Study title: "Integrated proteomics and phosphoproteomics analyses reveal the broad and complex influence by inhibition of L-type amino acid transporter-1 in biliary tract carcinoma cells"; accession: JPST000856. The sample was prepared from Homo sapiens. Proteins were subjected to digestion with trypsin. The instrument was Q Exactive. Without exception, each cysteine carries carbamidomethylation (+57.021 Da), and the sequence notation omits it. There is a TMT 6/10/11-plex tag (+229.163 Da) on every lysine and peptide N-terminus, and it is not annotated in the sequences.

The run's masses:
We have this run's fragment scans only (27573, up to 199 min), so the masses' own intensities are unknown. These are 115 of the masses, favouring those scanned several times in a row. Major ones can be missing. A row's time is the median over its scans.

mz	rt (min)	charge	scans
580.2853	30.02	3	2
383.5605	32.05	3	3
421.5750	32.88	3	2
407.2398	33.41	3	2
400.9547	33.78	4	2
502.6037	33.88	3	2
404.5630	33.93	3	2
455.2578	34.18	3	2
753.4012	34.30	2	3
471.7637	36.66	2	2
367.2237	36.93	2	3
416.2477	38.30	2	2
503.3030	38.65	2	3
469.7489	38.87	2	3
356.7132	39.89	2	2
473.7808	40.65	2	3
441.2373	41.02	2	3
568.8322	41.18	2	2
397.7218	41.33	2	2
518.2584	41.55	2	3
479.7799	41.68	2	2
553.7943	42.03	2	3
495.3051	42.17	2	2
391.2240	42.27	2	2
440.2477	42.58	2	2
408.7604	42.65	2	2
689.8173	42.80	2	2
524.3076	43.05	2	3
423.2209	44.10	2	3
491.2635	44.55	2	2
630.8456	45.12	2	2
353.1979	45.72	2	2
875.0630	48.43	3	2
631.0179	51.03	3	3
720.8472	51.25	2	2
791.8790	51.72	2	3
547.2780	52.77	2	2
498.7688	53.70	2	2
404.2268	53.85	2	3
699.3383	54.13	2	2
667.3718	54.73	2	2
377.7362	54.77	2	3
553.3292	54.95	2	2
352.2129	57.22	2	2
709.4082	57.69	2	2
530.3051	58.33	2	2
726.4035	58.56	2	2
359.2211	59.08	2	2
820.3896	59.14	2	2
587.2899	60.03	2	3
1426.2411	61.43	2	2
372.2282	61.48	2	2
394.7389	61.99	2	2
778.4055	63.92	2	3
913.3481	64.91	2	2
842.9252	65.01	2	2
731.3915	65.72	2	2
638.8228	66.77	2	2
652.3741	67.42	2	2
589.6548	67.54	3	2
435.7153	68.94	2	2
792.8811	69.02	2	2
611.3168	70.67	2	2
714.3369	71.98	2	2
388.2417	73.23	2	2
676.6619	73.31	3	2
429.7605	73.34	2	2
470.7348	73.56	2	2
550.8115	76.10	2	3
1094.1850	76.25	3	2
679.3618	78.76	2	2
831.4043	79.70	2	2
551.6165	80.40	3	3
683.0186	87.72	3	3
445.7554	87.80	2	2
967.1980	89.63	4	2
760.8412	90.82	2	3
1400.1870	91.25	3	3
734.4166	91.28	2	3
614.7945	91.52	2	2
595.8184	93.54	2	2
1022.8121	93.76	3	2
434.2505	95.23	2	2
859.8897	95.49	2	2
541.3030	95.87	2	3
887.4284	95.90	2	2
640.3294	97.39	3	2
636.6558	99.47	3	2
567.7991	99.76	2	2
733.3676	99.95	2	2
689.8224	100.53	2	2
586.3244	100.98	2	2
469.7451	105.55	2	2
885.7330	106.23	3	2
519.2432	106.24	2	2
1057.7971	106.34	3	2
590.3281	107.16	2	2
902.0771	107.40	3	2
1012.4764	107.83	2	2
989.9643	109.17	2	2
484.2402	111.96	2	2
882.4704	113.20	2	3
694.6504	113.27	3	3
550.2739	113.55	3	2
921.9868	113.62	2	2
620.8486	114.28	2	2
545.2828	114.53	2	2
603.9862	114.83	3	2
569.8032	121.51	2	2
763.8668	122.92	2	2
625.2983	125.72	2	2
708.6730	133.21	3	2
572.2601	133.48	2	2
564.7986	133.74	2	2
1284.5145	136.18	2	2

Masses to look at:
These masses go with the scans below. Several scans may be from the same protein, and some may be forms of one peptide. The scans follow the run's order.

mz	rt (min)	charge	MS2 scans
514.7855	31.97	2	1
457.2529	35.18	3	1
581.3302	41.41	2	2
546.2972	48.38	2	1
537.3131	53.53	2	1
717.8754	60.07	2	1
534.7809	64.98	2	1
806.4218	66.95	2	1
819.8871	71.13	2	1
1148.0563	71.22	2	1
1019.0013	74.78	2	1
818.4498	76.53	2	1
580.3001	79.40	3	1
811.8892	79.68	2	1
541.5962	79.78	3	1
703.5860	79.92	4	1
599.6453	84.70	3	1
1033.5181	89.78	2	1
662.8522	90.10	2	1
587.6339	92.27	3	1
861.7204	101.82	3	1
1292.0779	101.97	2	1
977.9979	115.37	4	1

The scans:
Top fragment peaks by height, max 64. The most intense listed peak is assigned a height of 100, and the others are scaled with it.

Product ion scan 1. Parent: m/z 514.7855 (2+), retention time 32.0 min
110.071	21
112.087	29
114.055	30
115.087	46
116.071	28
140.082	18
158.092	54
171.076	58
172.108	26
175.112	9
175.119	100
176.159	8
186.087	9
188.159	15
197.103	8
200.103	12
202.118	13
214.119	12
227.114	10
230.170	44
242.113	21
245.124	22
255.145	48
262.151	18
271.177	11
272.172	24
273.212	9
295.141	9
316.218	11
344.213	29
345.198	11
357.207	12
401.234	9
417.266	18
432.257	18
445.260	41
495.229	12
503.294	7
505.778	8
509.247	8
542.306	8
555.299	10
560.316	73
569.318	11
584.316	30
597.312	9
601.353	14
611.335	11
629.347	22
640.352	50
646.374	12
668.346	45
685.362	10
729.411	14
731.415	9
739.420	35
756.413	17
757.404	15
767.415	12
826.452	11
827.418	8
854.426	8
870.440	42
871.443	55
Matched peaks: y_1 175.119, y_2 272.172, y_5 584.316, y_6 685.362, b_1 344.213, b_2 445.260, b_4 629.347, b_5 757.404, y_1-NH3 158.092, y_2-NH3 255.145, b_4-H2O 611.335, a_1 316.218, a_2 417.266, a_4 601.353, a_5 729.411, parent-H2O²⁺ 505.778, imm R-NH3 112.087, tag ion 230.170
Peptide: NTPSQPR, 99%
Source protein: Eukaryotic translation initiation factor 4 gamma 1 (EIF4G1, Q04637)

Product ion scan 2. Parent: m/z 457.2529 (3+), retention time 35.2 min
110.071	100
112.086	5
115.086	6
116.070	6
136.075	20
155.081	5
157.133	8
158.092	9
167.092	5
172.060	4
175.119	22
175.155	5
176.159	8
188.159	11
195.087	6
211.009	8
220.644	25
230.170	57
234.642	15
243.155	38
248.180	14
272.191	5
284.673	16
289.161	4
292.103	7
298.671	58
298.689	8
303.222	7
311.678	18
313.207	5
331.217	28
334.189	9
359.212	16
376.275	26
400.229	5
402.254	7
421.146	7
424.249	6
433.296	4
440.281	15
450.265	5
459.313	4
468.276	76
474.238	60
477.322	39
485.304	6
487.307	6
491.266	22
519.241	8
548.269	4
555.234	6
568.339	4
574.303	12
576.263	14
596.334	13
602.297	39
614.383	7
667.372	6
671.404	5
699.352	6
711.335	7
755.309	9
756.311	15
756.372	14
Matched peaks: y_1 376.275, y_2 477.322, y_3 614.383, y_4 671.404, b_1 359.212, b_2 474.238, b_3 602.297, b_4 699.352, b_5 756.372, y_2-H2O 459.313, y_3-H2O²⁺ 298.689, a_1 331.217, a_3 574.303, imm H 110.071, tag ion 230.170
Peptide: EDQPGHTK, 99%
Source protein: Zinc finger protein 592 (ZNF592, Q92610)

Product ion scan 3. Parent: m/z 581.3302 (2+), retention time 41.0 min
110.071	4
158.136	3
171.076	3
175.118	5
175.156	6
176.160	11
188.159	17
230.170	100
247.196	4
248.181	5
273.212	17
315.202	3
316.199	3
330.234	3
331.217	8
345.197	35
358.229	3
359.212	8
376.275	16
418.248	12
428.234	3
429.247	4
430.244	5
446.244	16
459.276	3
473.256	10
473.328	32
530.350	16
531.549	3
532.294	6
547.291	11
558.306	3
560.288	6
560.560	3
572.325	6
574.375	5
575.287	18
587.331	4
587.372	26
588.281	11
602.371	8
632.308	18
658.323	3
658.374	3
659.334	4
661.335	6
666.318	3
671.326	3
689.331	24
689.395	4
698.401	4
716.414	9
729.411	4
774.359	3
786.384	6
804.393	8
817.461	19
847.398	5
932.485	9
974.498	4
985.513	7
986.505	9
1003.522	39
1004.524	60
Matched peaks: y_1 376.275, y_2 473.328, y_3 530.350, y_6 817.461, b_1 345.197, b_4 632.308, b_5 689.331, b_6 786.384, a_5 661.335, parent-H2O²⁺ 572.325, tag ion 230.170
Peptide: DSAEGPK, 80%
Source protein: PR domain zinc finger protein 2 (PRDM2, Q13029), if the peptide is right

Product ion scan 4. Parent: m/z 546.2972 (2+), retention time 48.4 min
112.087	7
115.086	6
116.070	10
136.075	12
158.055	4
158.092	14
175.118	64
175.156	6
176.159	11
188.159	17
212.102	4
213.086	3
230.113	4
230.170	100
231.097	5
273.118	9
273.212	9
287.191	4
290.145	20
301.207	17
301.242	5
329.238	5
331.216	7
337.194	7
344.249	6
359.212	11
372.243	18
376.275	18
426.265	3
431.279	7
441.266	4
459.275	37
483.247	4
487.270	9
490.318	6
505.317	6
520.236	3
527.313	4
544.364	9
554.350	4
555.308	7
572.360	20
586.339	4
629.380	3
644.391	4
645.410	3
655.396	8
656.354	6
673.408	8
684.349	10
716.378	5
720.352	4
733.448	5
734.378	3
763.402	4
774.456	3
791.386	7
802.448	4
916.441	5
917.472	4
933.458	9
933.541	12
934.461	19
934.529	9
Matched peaks: y_1 175.118, y_2 290.145, y_4 520.236, y_6 720.352, y_7 791.386, b_1 301.207, b_2 372.243, b_3 459.275, b_4 572.360, b_5 673.408, b_6 802.448, b_7 917.472, y_1-NH3 158.092, y_2-NH3 273.118, b_3-H2O 441.266, b_4-H2O 554.350, b_5-H2O 655.396, a_1 273.212, a_2 344.249, a_3 431.279, a_4 544.364, a_5 645.410, a_6 774.456, internal TE-H2O 213.086, internal TE 231.097, imm R-NH3 112.087, tag ion 230.170
Peptide: AASLTEDR, 99%
Source protein: Eukaryotic translation initiation factor 4 gamma 1 (EIF4G1, Q04637)

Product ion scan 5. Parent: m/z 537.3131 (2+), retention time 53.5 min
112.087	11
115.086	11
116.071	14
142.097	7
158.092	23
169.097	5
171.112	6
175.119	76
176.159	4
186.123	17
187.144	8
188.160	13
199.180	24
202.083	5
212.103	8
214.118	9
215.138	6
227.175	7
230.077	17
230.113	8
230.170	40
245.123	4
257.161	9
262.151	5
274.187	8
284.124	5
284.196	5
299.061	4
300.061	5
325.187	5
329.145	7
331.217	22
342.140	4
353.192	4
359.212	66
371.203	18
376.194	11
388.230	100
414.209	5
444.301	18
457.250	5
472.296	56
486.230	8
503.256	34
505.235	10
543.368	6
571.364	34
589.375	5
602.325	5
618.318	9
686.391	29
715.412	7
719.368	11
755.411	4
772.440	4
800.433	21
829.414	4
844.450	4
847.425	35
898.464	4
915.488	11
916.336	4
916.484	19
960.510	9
Matched peaks: y_1 175.119, y_2 274.187, y_3 388.230, y_4 503.256, y_5 602.325, y_6 715.412, b_1 359.212, b_2 472.296, b_3 571.364, b_4 686.391, b_5 800.433, y_1-NH3 158.092, y_2-NH3 257.161, y_3-NH3 371.203, y_4-NH3 486.230, a_1 331.217, a_2 444.301, a_3 543.368, a_5 772.440, internal NV-CO 186.123, internal N(+0.98)N-CO 202.083, internal NV 214.118, internal N(+0.98)N 230.077, internal VN(+0.98)N 329.145, imm R-NH3 112.087, tag ion 230.170
Peptide: EIVN(+0.98)NVR, 99%
Source protein: DNA topoisomerase 2-beta (TOP2B, Q02880)

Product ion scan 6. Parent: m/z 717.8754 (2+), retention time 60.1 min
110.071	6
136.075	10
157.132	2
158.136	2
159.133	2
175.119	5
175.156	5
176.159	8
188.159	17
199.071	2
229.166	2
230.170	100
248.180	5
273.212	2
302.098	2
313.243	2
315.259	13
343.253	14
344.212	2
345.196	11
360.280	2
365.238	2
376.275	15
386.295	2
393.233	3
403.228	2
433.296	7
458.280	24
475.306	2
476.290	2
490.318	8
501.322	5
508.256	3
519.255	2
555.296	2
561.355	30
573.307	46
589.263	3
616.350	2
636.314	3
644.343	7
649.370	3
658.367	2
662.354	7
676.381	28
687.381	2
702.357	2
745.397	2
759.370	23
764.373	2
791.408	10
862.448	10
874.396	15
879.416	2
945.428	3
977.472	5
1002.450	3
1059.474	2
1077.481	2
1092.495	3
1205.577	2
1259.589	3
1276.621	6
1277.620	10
Matched peaks: y_1 376.275, y_2 433.296, y_3 490.318, y_4 561.355, y_5 676.381, y_6 791.408, y_7 862.448, y_8 977.472, y_9 1092.495, b_1 343.253, b_2 458.280, b_3 573.307, b_4 644.343, b_5 759.370, b_6 874.396, b_7 945.428, b_8 1002.450, b_9 1059.474, y_5-H2O 658.367, b_3-H2O 555.296, a_1 315.259, a_4 616.350, internal DDA 302.098, tag ion 230.170
Peptide: LDDAN(+0.98)DAGGK, 99%
Source protein: DNA topoisomerase 2-beta (TOP2B, Q02880)

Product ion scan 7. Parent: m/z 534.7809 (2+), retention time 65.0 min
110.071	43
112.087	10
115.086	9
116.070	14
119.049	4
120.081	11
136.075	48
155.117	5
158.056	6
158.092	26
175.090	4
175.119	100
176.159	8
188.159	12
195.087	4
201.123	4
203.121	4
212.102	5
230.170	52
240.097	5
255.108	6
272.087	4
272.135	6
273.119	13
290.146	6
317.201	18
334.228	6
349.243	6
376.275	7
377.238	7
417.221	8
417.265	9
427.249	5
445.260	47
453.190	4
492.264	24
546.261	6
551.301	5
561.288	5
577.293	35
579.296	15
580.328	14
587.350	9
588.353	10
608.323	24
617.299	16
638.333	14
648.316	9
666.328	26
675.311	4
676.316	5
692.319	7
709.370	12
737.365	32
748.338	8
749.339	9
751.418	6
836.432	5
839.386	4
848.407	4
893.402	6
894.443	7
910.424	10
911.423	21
Matched peaks: y_1 175.119, y_2 290.146, y_5 577.293, y_6 692.319, b_1 377.238, b_2 492.264, b_3 579.296, b_4 666.328, b_6 894.443, y_1-NH3 158.092, y_2-H2O 272.135, y_2-NH3 273.119, b_3-H2O 561.288, b_4-H2O 648.316, a_1 349.243, a_3 551.301, a_4 638.333, imm R-NH3 112.087, imm F 120.081, tag ion 230.170
Peptide: FDSSLDR, 99%
Source protein: Peptidyl-prolyl cis-trans isomerase FKBP4 (FKBP4, Q02790)

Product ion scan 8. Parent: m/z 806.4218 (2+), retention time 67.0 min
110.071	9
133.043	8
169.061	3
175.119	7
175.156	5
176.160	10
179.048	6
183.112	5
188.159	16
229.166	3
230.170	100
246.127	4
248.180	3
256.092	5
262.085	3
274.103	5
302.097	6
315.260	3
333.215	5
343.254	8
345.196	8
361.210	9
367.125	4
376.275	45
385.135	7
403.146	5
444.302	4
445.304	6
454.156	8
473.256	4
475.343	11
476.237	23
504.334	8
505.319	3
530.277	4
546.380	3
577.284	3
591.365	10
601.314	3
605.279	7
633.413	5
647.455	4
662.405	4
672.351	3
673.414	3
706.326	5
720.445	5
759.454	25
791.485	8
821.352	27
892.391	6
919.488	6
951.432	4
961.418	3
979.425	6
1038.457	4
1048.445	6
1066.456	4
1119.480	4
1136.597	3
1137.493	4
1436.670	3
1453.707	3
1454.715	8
Matched peaks: y_1 376.275, y_2 475.343, y_3 546.380, y_4 633.413, y_5 720.445, y_6 791.485, y_9 1136.597, b_1 361.210, b_2 476.237, b_3 605.279, b_4 706.326, b_5 821.352, b_6 892.391, b_7 979.425, b_8 1066.456, b_9 1137.493, b_7-H2O 961.418, b_8-H2O 1048.445, b_9-H2O 1119.480, a_1 333.215, a_3 577.284, a_7 951.432, a_8 1038.457, internal DAS-H2O 256.092, internal DAS 274.103, tag ion 230.170
Peptide: MDETDASSAVK, 99%
Source protein: TAR DNA-binding protein 43 (TARDBP, Q13148)

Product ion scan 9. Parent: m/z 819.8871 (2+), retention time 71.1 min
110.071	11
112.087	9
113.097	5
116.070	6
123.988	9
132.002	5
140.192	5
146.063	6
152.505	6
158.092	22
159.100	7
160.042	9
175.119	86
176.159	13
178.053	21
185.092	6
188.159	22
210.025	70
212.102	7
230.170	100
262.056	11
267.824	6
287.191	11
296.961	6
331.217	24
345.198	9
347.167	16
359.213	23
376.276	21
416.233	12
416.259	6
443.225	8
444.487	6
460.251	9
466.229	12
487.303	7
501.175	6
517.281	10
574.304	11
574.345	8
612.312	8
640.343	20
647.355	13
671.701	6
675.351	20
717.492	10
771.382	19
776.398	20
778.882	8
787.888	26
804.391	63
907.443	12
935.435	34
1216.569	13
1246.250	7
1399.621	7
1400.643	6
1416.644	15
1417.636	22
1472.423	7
Matched peaks: y_1 175.119, y_3 347.167, y_4 460.251, b_1 359.213, b_2 416.233, b_3 517.281, b_4 574.304, b_5 675.351, b_6 804.391, b_7 935.435, y_1-NH3 158.092, y_4-NH3 443.225, y_6-CH4SO 640.343, y_7-CH4SO 771.382, y_12-CH4SO 1216.569, a_1 331.217, a_5 647.355, a_6 776.398, a_7 907.443, parent-CH4SO²⁺ 787.888, imm R-NH3 112.087, tag ion 230.170
Peptide: EGTGTEMPM(+15.99)IGDR, 95%; or EGTGTEM(+15.99)PMIGDR, 5%
The fragments leave the site open.
Source protein: Peptidyl-prolyl cis-trans isomerase FKBP4 (FKBP4, Q02790)

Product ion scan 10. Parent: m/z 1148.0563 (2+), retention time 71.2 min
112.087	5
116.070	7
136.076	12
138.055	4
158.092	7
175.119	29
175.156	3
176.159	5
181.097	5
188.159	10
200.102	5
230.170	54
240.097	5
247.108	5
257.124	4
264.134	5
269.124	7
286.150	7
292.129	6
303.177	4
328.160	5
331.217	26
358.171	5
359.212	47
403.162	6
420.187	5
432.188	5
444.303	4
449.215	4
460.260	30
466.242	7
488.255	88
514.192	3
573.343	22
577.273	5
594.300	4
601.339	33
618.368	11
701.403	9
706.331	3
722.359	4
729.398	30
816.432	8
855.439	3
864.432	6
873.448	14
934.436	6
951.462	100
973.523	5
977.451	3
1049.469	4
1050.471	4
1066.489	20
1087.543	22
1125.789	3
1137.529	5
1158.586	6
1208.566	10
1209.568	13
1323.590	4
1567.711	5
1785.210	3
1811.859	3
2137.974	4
Matched peaks: y_1 175.119, y_2 303.177, y_3 466.242, y_4 594.300, y_5 722.359, y_7 864.432, y_8 951.462, y_9 1066.489, y_10 1137.529, y_11 1208.566, y_12 1323.590, b_1 359.212, b_2 488.255, b_3 601.339, b_4 729.398, b_5 816.432, b_6 873.448, b_8 1087.543, b_9 1158.586, y_1-NH3 158.092, y_2-NH3 286.150, y_3-NH3 449.215, y_4-NH3 577.273, y_8-NH3 934.436, y_9-NH3 1049.469, b_6-H2O 855.439, b_16-H2O 1811.859, a_1 331.217, a_2 460.260, a_3 573.343, a_4 701.403, internal AQ 200.102, internal QQ 257.124, internal QY-CO 264.134, internal QY 292.129, internal AQQ 328.160, internal SAAQ 358.171, internal QQY 420.187, imm R-NH3 112.087, imm Y 136.076, tag ion 230.170, y_9-NH3 isotope 1050.471, y_11 isotope 1209.568
Peptide: EELQSGVDAAN(+0.98)SAAQQYQR, 99%
Source protein: Ras GTPase-activating-like protein IQGAP1 (IQGAP1, P46940)

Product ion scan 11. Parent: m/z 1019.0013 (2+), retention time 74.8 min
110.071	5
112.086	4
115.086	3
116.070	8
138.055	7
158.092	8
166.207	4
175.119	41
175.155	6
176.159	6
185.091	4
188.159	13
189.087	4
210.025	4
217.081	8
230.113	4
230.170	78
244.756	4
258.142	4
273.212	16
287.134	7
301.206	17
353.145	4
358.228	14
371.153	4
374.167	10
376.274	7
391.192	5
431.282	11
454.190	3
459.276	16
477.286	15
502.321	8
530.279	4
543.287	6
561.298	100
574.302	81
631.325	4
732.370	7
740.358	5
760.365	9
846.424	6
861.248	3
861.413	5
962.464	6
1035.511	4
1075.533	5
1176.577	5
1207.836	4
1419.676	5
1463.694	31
Matched peaks: y_1 175.119, y_3 391.192, y_5 561.298, y_8 846.424, y_10 1075.533, y_11 1176.577, y_14 1463.694, b_1 301.206, b_2 358.228, b_3 459.276, b_4 574.302, b_5 631.325, b_6 760.365, b_7 861.413, b_8 962.464, y_1-NH3 158.092, y_2-NH3 287.134, y_3-NH3 374.167, y_5-H2O 543.287, a_1 273.212, a_3 431.282, a_6 732.370, internal TD-CO 189.087, internal TD 217.081, internal TQ 230.113, internal GLS 258.142, imm R-NH3 112.086, tag ion 230.170
Peptide: AGTDGETTTQGLDGLSER, 99%
Source protein: Fructose-bisphosphate aldolase C (ALDOC, P09972)

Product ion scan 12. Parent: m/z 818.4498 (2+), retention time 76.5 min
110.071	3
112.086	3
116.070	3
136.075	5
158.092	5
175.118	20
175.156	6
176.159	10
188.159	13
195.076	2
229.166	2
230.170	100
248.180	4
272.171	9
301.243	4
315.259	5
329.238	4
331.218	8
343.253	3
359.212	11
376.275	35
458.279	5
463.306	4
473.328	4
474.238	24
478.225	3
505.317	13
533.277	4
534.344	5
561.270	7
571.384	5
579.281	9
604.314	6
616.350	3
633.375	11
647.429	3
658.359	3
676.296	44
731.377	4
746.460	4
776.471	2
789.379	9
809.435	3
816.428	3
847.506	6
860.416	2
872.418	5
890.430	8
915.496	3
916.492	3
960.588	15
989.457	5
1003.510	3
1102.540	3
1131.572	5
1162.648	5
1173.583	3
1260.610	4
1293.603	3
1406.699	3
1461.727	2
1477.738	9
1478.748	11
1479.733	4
Matched peaks: y_1 376.275, y_2 505.317, y_3 633.375, y_4 746.460, y_5 847.506, y_6 960.588, y_8 1162.648, b_1 359.212, b_2 474.238, b_3 561.270, b_4 676.296, b_5 789.379, b_6 890.430, b_7 1003.510, b_8 1131.572, b_9 1260.610, y_3-NH3 616.350, b_6-H2O 872.418, a_1 331.218, a_3 533.277, parent-H2O²⁺ 809.435, tag ion 230.170
Peptide: EDSN(+0.98)LTLQEK, 99%
Source protein: Ras GTPase-activating-like protein IQGAP1 (IQGAP1, P46940)

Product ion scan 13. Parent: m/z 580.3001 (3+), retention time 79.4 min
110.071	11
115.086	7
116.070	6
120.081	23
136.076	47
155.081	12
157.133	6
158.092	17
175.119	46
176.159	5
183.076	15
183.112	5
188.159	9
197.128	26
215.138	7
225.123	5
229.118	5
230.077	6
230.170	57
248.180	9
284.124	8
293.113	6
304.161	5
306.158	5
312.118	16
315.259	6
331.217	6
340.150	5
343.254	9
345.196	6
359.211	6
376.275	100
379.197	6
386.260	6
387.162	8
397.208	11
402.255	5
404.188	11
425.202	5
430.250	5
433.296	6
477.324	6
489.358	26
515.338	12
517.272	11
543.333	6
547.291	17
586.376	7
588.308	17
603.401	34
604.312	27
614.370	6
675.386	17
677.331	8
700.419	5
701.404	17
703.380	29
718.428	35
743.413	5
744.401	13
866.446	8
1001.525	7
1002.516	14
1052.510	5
Matched peaks: y_1 175.119, y_4 404.188, y_5 517.272, y_6 588.308, y_8 744.401, b_1 331.217, b_3 547.291, b_4 604.312, b_5 703.380, b_6 866.446, b_8 1052.510, y_1-NH3 158.092, y_4-NH3 387.162, a_5 675.386, internal GGD 230.077, imm Y 136.076, tag ion 230.170
Peptide: TTDGVYEGVAIGGDR, 99%
Source protein: ATP-citrate synthase (ACLY, P53396)

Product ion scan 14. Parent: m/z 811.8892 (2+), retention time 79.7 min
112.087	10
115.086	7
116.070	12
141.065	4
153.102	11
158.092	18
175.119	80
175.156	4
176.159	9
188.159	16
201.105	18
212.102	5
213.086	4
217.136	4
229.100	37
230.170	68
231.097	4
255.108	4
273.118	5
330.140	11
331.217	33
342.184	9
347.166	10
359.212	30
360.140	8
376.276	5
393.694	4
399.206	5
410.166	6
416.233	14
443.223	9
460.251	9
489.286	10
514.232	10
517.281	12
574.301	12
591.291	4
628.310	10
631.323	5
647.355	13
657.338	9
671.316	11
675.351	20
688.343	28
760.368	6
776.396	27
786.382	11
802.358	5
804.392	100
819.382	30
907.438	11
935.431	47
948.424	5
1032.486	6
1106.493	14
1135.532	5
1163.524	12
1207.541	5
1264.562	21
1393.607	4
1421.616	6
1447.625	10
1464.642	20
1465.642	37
Compared with scan 9, this peptide measures about 16.00 Da lighter. Recurring here: scan 9's b_3, b_4, b_5, b_6, b_7, y_1, y_3 and y_4.
Matched peaks: y_1 175.119, y_3 347.166, y_4 460.251, y_5 591.291, y_6 688.343, y_7 819.382, y_8 948.424, y_10 1106.493, y_11 1207.541, y_12 1264.562, b_1 359.212, b_2 416.233, b_3 517.281, b_4 574.301, b_5 675.351, b_6 804.392, b_7 935.431, b_8 1032.486, b_9 1163.524, y_1-NH3 158.092, y_2-NH3 273.118, y_3-NH3 330.140, y_4-NH3 443.223, y_6-NH3 671.316, y_7-NH3 802.358, b_5-H2O 657.338, b_6-H2O 786.382, a_1 331.217, a_3 489.286, a_5 647.355, a_6 776.396, a_7 907.438, a_9 1135.532, internal MP-CO 201.105, internal TE-H2O 213.086, internal MP 229.100, internal TE 231.097, internal PMI 342.184, internal MPM 360.140, internal PMIG 399.206, internal PMIGD 514.232, imm R-NH3 112.087, tag ion 230.170
Peptide: EGTGTEMPMIGDR, 99%
Source protein: Peptidyl-prolyl cis-trans isomerase FKBP4 (FKBP4, Q02790)

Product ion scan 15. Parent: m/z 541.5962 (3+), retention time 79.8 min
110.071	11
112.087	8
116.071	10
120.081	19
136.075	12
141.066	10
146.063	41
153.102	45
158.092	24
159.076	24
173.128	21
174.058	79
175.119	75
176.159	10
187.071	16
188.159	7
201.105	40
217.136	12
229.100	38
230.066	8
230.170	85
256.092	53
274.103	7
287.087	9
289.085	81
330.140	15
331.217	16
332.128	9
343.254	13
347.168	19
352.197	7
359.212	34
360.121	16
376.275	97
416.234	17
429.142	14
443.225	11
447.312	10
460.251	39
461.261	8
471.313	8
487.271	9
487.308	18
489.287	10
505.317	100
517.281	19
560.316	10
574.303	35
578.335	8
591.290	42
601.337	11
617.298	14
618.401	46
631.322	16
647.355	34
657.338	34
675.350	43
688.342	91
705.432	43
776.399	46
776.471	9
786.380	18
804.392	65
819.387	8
Same neutral mass as scan 14, at another charge and at about the same time. Recurring here: scan 14's b_5, b_6, y_1, y_3, y_4, y_5, y_6 and y_7.
Matched peaks: y_1 175.119, y_3 347.168, y_4 460.251, y_5 591.290, y_6 688.342, y_7 819.387, b_1 359.212, b_2 416.234, b_3 517.281, b_4 574.303, b_5 675.350, b_6 804.392, y_1-NH3 158.092, y_3-NH3 330.140, y_4-NH3 443.225, b_5-H2O 657.338, b_6-H2O 786.380, a_1 331.217, a_3 489.287, a_5 647.355, a_6 776.399, imm R-NH3 112.087, tag ion 230.170
Peptide: EGTGTEMPMIGDR, 99%
Source protein: Peptidyl-prolyl cis-trans isomerase FKBP4 (FKBP4, Q02790)

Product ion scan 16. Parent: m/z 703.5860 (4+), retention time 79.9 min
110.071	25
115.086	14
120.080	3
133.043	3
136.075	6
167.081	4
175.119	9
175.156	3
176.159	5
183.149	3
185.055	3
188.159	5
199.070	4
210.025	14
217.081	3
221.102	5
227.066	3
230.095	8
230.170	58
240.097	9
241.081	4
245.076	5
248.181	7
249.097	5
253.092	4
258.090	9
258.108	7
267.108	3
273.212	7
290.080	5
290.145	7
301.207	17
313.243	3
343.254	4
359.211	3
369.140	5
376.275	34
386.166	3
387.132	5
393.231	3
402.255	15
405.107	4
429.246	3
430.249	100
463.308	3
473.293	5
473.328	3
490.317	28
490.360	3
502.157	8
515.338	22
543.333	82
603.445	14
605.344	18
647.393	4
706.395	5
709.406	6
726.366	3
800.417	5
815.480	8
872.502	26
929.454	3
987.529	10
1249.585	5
Matched peaks: y_1 376.275, y_2 490.317, y_3 605.344, y_5 815.480, y_6 872.502, y_7 987.529, b_1 301.207, b_2 430.249, b_3 543.333, b_5 800.417, b_6 929.454, y_2-NH3 473.293, a_1 273.212, a_2 402.255, a_3 515.338, internal ED-CO 217.081, internal ED-H2O 227.066, internal PC-CO 230.095, internal EQ-H2O 240.097, internal ED 245.076, internal EH-H2O 249.097, internal HN(+0.98) 253.092, internal PC 258.090, internal EQ 258.108, internal EH 267.108, internal CE 290.080, internal QEQ 386.166, internal PCE 387.132, internal CED 405.107, internal PCED 502.157, imm H 110.071, imm C(cam) 133.043, tag ion 230.170
Peptide: AEIPCEDEQEQEHN(+0.98)GPLDNK, 98%
Source protein: SRSF protein kinase 1 (SRPK1, Q96SB4)

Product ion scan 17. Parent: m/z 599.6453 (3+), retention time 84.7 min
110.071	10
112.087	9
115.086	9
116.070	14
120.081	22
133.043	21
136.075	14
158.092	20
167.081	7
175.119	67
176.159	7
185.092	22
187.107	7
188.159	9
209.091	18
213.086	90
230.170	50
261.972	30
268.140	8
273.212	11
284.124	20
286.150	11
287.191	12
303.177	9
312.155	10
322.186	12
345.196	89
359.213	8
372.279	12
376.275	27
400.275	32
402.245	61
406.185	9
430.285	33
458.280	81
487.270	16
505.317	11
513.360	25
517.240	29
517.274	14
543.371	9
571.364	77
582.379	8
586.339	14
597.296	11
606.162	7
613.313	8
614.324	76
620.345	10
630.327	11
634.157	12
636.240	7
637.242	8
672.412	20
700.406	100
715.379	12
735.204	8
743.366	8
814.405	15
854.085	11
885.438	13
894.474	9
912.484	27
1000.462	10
Matched peaks: y_1 175.119, y_2 303.177, y_3 402.245, y_4 517.274, y_5 614.324, y_6 743.366, y_7 814.405, y_8 885.438, y_9 1000.462, b_1 345.196, b_2 458.280, b_3 571.364, b_4 700.406, b_6 912.484, y_1-NH3 158.092, y_2-NH3 286.150, y_5-NH3 597.296, b_6-H2O 894.474, a_2 430.285, a_3 543.371, a_4 672.412, internal PD-CO 185.092, internal PD 213.086, internal PDA 284.124, internal PDV 312.155, imm R-NH3 112.087, tag ion 230.170
Peptide: DILEPDAAEPDVQR, 99%
Source protein: Gasdermin-D (GSDMD, P57764)

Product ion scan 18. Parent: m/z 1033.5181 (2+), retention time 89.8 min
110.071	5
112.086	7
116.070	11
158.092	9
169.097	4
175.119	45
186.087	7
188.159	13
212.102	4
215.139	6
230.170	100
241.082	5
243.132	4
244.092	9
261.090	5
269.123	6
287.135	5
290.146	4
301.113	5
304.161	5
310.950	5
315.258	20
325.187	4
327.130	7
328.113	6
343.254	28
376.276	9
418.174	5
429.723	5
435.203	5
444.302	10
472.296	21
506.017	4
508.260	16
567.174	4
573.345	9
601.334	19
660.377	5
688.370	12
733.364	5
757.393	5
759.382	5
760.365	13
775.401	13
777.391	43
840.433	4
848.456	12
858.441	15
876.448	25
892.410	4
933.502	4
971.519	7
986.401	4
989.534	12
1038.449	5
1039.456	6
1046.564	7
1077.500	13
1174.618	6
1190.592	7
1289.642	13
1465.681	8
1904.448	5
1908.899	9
Matched peaks: y_1 175.119, y_2 304.161, y_3 435.203, y_6 777.391, y_7 892.410, y_9 1077.500, y_10 1190.592, y_13 1465.681, b_1 343.254, b_2 472.296, b_3 601.334, b_4 688.370, b_5 775.401, b_6 876.448, b_7 989.534, b_8 1046.564, b_9 1174.618, b_10 1289.642, y_1-NH3 158.092, y_2-NH3 287.135, y_3-NH3 418.174, y_6-H2O 759.382, y_6-NH3 760.365, b_5-H2O 757.393, b_6-H2O 858.441, b_7-H2O 971.519, a_1 315.258, a_2 444.302, a_3 573.345, a_4 660.377, a_6 848.456, internal GQ 186.087, internal TI 215.139, internal QD 244.092, internal ME 261.090, internal GQD 301.113, imm R-NH3 112.086, tag ion 230.170
Peptide: LEESSTIGQDQTLMER, 99%
Source protein: SRSF protein kinase 1 (SRPK1, Q96SB4)

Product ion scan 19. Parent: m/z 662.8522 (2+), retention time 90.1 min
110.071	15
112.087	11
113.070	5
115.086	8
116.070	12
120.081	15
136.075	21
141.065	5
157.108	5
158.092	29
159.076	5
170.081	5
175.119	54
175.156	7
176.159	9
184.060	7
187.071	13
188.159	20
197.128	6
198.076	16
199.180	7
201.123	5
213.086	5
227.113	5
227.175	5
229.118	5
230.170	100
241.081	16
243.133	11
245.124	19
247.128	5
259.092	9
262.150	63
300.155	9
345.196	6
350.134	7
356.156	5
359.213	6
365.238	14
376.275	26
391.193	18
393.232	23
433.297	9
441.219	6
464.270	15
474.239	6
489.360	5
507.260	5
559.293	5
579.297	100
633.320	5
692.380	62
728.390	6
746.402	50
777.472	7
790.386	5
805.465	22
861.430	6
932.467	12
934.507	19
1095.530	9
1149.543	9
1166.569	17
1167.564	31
Matched peaks: y_1 175.119, y_2 262.150, y_3 391.193, y_5 633.320, y_6 746.402, y_7 861.430, y_8 932.467, b_1 393.232, b_2 464.270, b_3 579.297, b_4 692.380, b_5 805.465, b_6 934.507, y_1-H2O 157.108, y_1-NH3 158.092, y_2-NH3 245.124, y_6-H2O 728.390, a_1 365.238, a_5 777.472, internal AD-CO 159.076, internal AD 187.071, internal LL-CO 199.180, internal DL-CO 201.123, internal LL 227.175, internal DL 229.118, internal EE-H2O 241.081, internal LE 243.133, internal EE 259.092, internal ADL 300.155, imm R-NH3 112.087, imm Y 136.075, tag ion 230.170
Peptide: YADLLEESR, 99%
Source protein: Gamma-taxilin (TXLNG, Q9NUQ3)

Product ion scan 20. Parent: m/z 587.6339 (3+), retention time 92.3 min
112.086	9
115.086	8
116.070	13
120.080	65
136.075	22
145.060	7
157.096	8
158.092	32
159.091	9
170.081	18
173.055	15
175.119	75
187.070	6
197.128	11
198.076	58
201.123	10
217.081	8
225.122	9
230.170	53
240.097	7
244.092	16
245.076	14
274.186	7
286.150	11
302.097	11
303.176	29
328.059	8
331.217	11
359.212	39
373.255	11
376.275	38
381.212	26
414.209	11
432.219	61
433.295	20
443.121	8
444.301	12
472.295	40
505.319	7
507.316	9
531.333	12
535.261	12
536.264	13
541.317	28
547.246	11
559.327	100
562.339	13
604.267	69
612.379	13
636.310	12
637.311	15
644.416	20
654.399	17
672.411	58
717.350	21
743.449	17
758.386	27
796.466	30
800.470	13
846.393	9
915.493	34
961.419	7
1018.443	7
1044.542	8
Matched peaks: y_1 175.119, y_3 303.176, y_4 432.219, y_5 547.246, y_6 604.267, y_7 717.350, y_8 846.393, y_9 961.419, y_10 1018.443, b_1 359.212, b_2 472.295, b_3 559.327, b_4 672.411, b_5 743.449, b_6 800.470, b_7 915.493, b_8 1044.542, y_1-NH3 158.092, y_3-NH3 286.150, y_4-H2O 414.209, b_3-H2O 541.317, b_4-H2O 654.399, a_1 331.217, a_2 444.301, a_3 531.333, a_4 644.416, internal GN(+0.98)-CO 145.060, internal GN(+0.98) 173.055, internal EG 187.070, internal LS 201.123, internal N(+0.98)E-CO 217.081, internal AGN(+0.98) 244.092, internal N(+0.98)E 245.076, internal GN(+0.98)E 302.097, imm R-NH3 112.086, tag ion 230.170
Peptide: ELSLAGN(+0.98)ELGDEGAR, 99%
Source protein: Ribonuclease inhibitor (RNH1, P13489)

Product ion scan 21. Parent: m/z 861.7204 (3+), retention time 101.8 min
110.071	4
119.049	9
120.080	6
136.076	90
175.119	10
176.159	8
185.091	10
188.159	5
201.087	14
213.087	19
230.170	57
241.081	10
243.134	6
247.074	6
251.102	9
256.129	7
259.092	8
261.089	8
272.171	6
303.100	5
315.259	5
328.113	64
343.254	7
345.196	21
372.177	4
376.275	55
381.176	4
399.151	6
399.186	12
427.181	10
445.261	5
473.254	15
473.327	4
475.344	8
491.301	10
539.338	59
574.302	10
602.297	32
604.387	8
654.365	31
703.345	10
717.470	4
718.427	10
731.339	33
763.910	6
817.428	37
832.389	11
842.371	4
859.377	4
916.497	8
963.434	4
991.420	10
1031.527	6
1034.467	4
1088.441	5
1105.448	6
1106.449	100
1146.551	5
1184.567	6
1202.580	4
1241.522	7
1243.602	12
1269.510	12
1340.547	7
Matched peaks: y_1 376.275, y_2 539.338, y_3 654.365, y_4 817.428, y_5 916.497, y_6 1031.527, y_7 1146.551, y_8 1243.602, b_1 345.196, b_2 473.254, b_3 602.297, b_4 731.339, b_6 991.420, b_7 1106.449, b_8 1269.510, b_9 1340.547, b_5-H2O 842.371, b_7-H2O 1088.441, a_2 445.261, a_3 574.302, a_4 703.345, a_8 1241.522, internal PD-CO 185.091, internal PD 213.087, internal EE-H2O 241.081, internal MD 247.074, internal EE 259.092, internal EM 261.089, internal PDD 328.113, internal APDD 399.151, internal PDDV 427.181, imm Y 136.076, tag ion 230.170
Peptide: DQEEEMDYAPDDVYDYK, 99%
Source protein: RNA polymerase II-associated factor 1 homolog (PAF1, Q8N7H5)

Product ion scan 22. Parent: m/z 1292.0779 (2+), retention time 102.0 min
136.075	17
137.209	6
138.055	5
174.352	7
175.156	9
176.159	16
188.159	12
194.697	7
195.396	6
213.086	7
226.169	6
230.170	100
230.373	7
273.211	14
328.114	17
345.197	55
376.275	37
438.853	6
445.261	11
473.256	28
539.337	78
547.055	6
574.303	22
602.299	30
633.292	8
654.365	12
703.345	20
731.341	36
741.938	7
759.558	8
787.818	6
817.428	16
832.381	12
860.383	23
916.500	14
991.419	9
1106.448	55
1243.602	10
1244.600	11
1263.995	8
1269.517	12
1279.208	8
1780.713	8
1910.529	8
The same neutral mass as scan 21, in a different charge state and at about the same time. Shared peaks include that scan's b_7, b_8, y_1, y_2, y_3, y_4, y_5 and y_8.
Matched peaks: y_1 376.275, y_2 539.337, y_3 654.365, y_4 817.428, y_5 916.500, y_8 1243.602, b_1 345.197, b_2 473.256, b_3 602.299, b_4 731.341, b_5 860.383, b_6 991.419, b_7 1106.448, b_8 1269.517, a_2 445.261, a_3 574.303, a_4 703.345, internal PD 213.086, internal PDD 328.114, imm Y 136.075, tag ion 230.170, y_8 isotope 1244.600
Peptide: DQEEEMDYAPDDVYDYK, 99%
Source protein: RNA polymerase II-associated factor 1 homolog (PAF1, Q8N7H5)

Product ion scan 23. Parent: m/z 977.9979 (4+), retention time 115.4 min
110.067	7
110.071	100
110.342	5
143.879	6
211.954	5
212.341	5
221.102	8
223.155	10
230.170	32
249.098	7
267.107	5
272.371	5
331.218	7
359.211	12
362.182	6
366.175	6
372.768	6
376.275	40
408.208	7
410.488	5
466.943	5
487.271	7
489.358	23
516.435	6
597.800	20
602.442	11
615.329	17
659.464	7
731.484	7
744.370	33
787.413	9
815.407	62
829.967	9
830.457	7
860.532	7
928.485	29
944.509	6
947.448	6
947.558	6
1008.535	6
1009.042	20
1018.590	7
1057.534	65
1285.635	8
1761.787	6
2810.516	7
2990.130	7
Matched peaks: y_1 376.275, y_2 489.358, y_3 602.442, y_4 731.484, y_5 860.532, y_6 947.558, y_7 1018.590, y_12²⁺ 830.457, y_14²⁺ 944.509, y_15²⁺ 1009.042, b_1 359.211, b_2 487.271, b_3 615.329, b_4 744.370, b_5 815.407, b_6 928.485, b_7 1057.534, b_8²⁺ 597.800, a_1 331.218, a_5 787.413, internal EH-H2O 249.098, internal EH 267.107, internal HID 366.175, imm H 110.071, tag ion 230.170
Peptide: EQQEAIEHIDEVQNEIDRLN(+0.98)EQASEEILK, 45%; or EQQEAIEHIDEVQN(+0.98)EIDRLNEQASEEILK, 40%; or EQQEAIEHIDEVQNEIDRLNEQ(+0.98)ASEEILK, 5%
The fragments leave the site open.
Source protein: Protein SET (SET, Q01105)

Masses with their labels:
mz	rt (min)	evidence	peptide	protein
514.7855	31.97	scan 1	NTPSQPR	EIF4G1
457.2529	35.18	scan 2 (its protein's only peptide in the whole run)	EDQPGHTK	ZNF592 (rests on one peptide)
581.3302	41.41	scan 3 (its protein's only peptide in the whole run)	DSAEGPK (uncertain)	PRDM2, if the peptide is right (rests on one peptide)
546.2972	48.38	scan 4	AASLTEDR	EIF4G1
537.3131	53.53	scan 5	EIVN(+0.98)NVR	TOP2B
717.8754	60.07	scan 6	LDDAN(+0.98)DAGGK	TOP2B
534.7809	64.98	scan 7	FDSSLDR	FKBP4
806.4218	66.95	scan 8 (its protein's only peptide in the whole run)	MDETDASSAVK	TARDBP (rests on one peptide)
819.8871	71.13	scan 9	EGTGTEMPM(+15.99)IGDR (site uncertain)	FKBP4
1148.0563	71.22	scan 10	EELQSGVDAAN(+0.98)SAAQQYQR	IQGAP1
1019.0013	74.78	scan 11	AGTDGETTTQGLDGLSER	ALDOC
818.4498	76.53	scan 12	EDSN(+0.98)LTLQEK	IQGAP1
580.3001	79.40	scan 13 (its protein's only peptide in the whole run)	TTDGVYEGVAIGGDR	ACLY (rests on one peptide)
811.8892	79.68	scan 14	EGTGTEMPMIGDR	FKBP4
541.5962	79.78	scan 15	EGTGTEMPMIGDR	FKBP4
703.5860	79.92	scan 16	AEIPCEDEQEQEHN(+0.98)GPLDNK	SRPK1
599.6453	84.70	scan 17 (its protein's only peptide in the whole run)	DILEPDAAEPDVQR	GSDMD (rests on one peptide)
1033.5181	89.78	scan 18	LEESSTIGQDQTLMER	SRPK1
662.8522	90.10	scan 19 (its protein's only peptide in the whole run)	YADLLEESR	TXLNG (rests on one peptide)
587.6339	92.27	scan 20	ELSLAGN(+0.98)ELGDEGAR	RNH1
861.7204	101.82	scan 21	DQEEEMDYAPDDVYDYK	PAF1
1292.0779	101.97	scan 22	DQEEEMDYAPDDVYDYK	PAF1
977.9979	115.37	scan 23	EQQEAIEHIDEVQNEIDRLN(+0.98)EQASEEILK (site uncertain)	SET

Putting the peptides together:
- Scans 1 and 4: 2 peptides of Eukaryotic translation initiation factor 4 gamma 1 (EIF4G1, Q04637). These scans cover residues 42-48 and 1207-1214 of its 1599 residues.
- Scans 5 and 6: 2 peptides of DNA topoisomerase 2-beta (TOP2B, Q02880). These scans cover residues 462-471 and 892-898 of its 1626 residues.
- Scans 7, 9, 14 and 15: 2 peptides of Peptidyl-prolyl cis-trans isomerase FKBP4 (FKBP4, Q02790). These scans cover residues 40-52 and 67-73 of its 459 residues.
- Scans 10 and 12: 2 peptides of Ras GTPase-activating-like protein IQGAP1 (IQGAP1, P46940). These scans cover residues 369-387 and 1446-1455 of its 1657 residues.
- Scans 16 and 18: 2 peptides of SRSF protein kinase 1 (SRPK1, Q96SB4). These scans cover residues 330-345 and 451-470 of its 655 residues.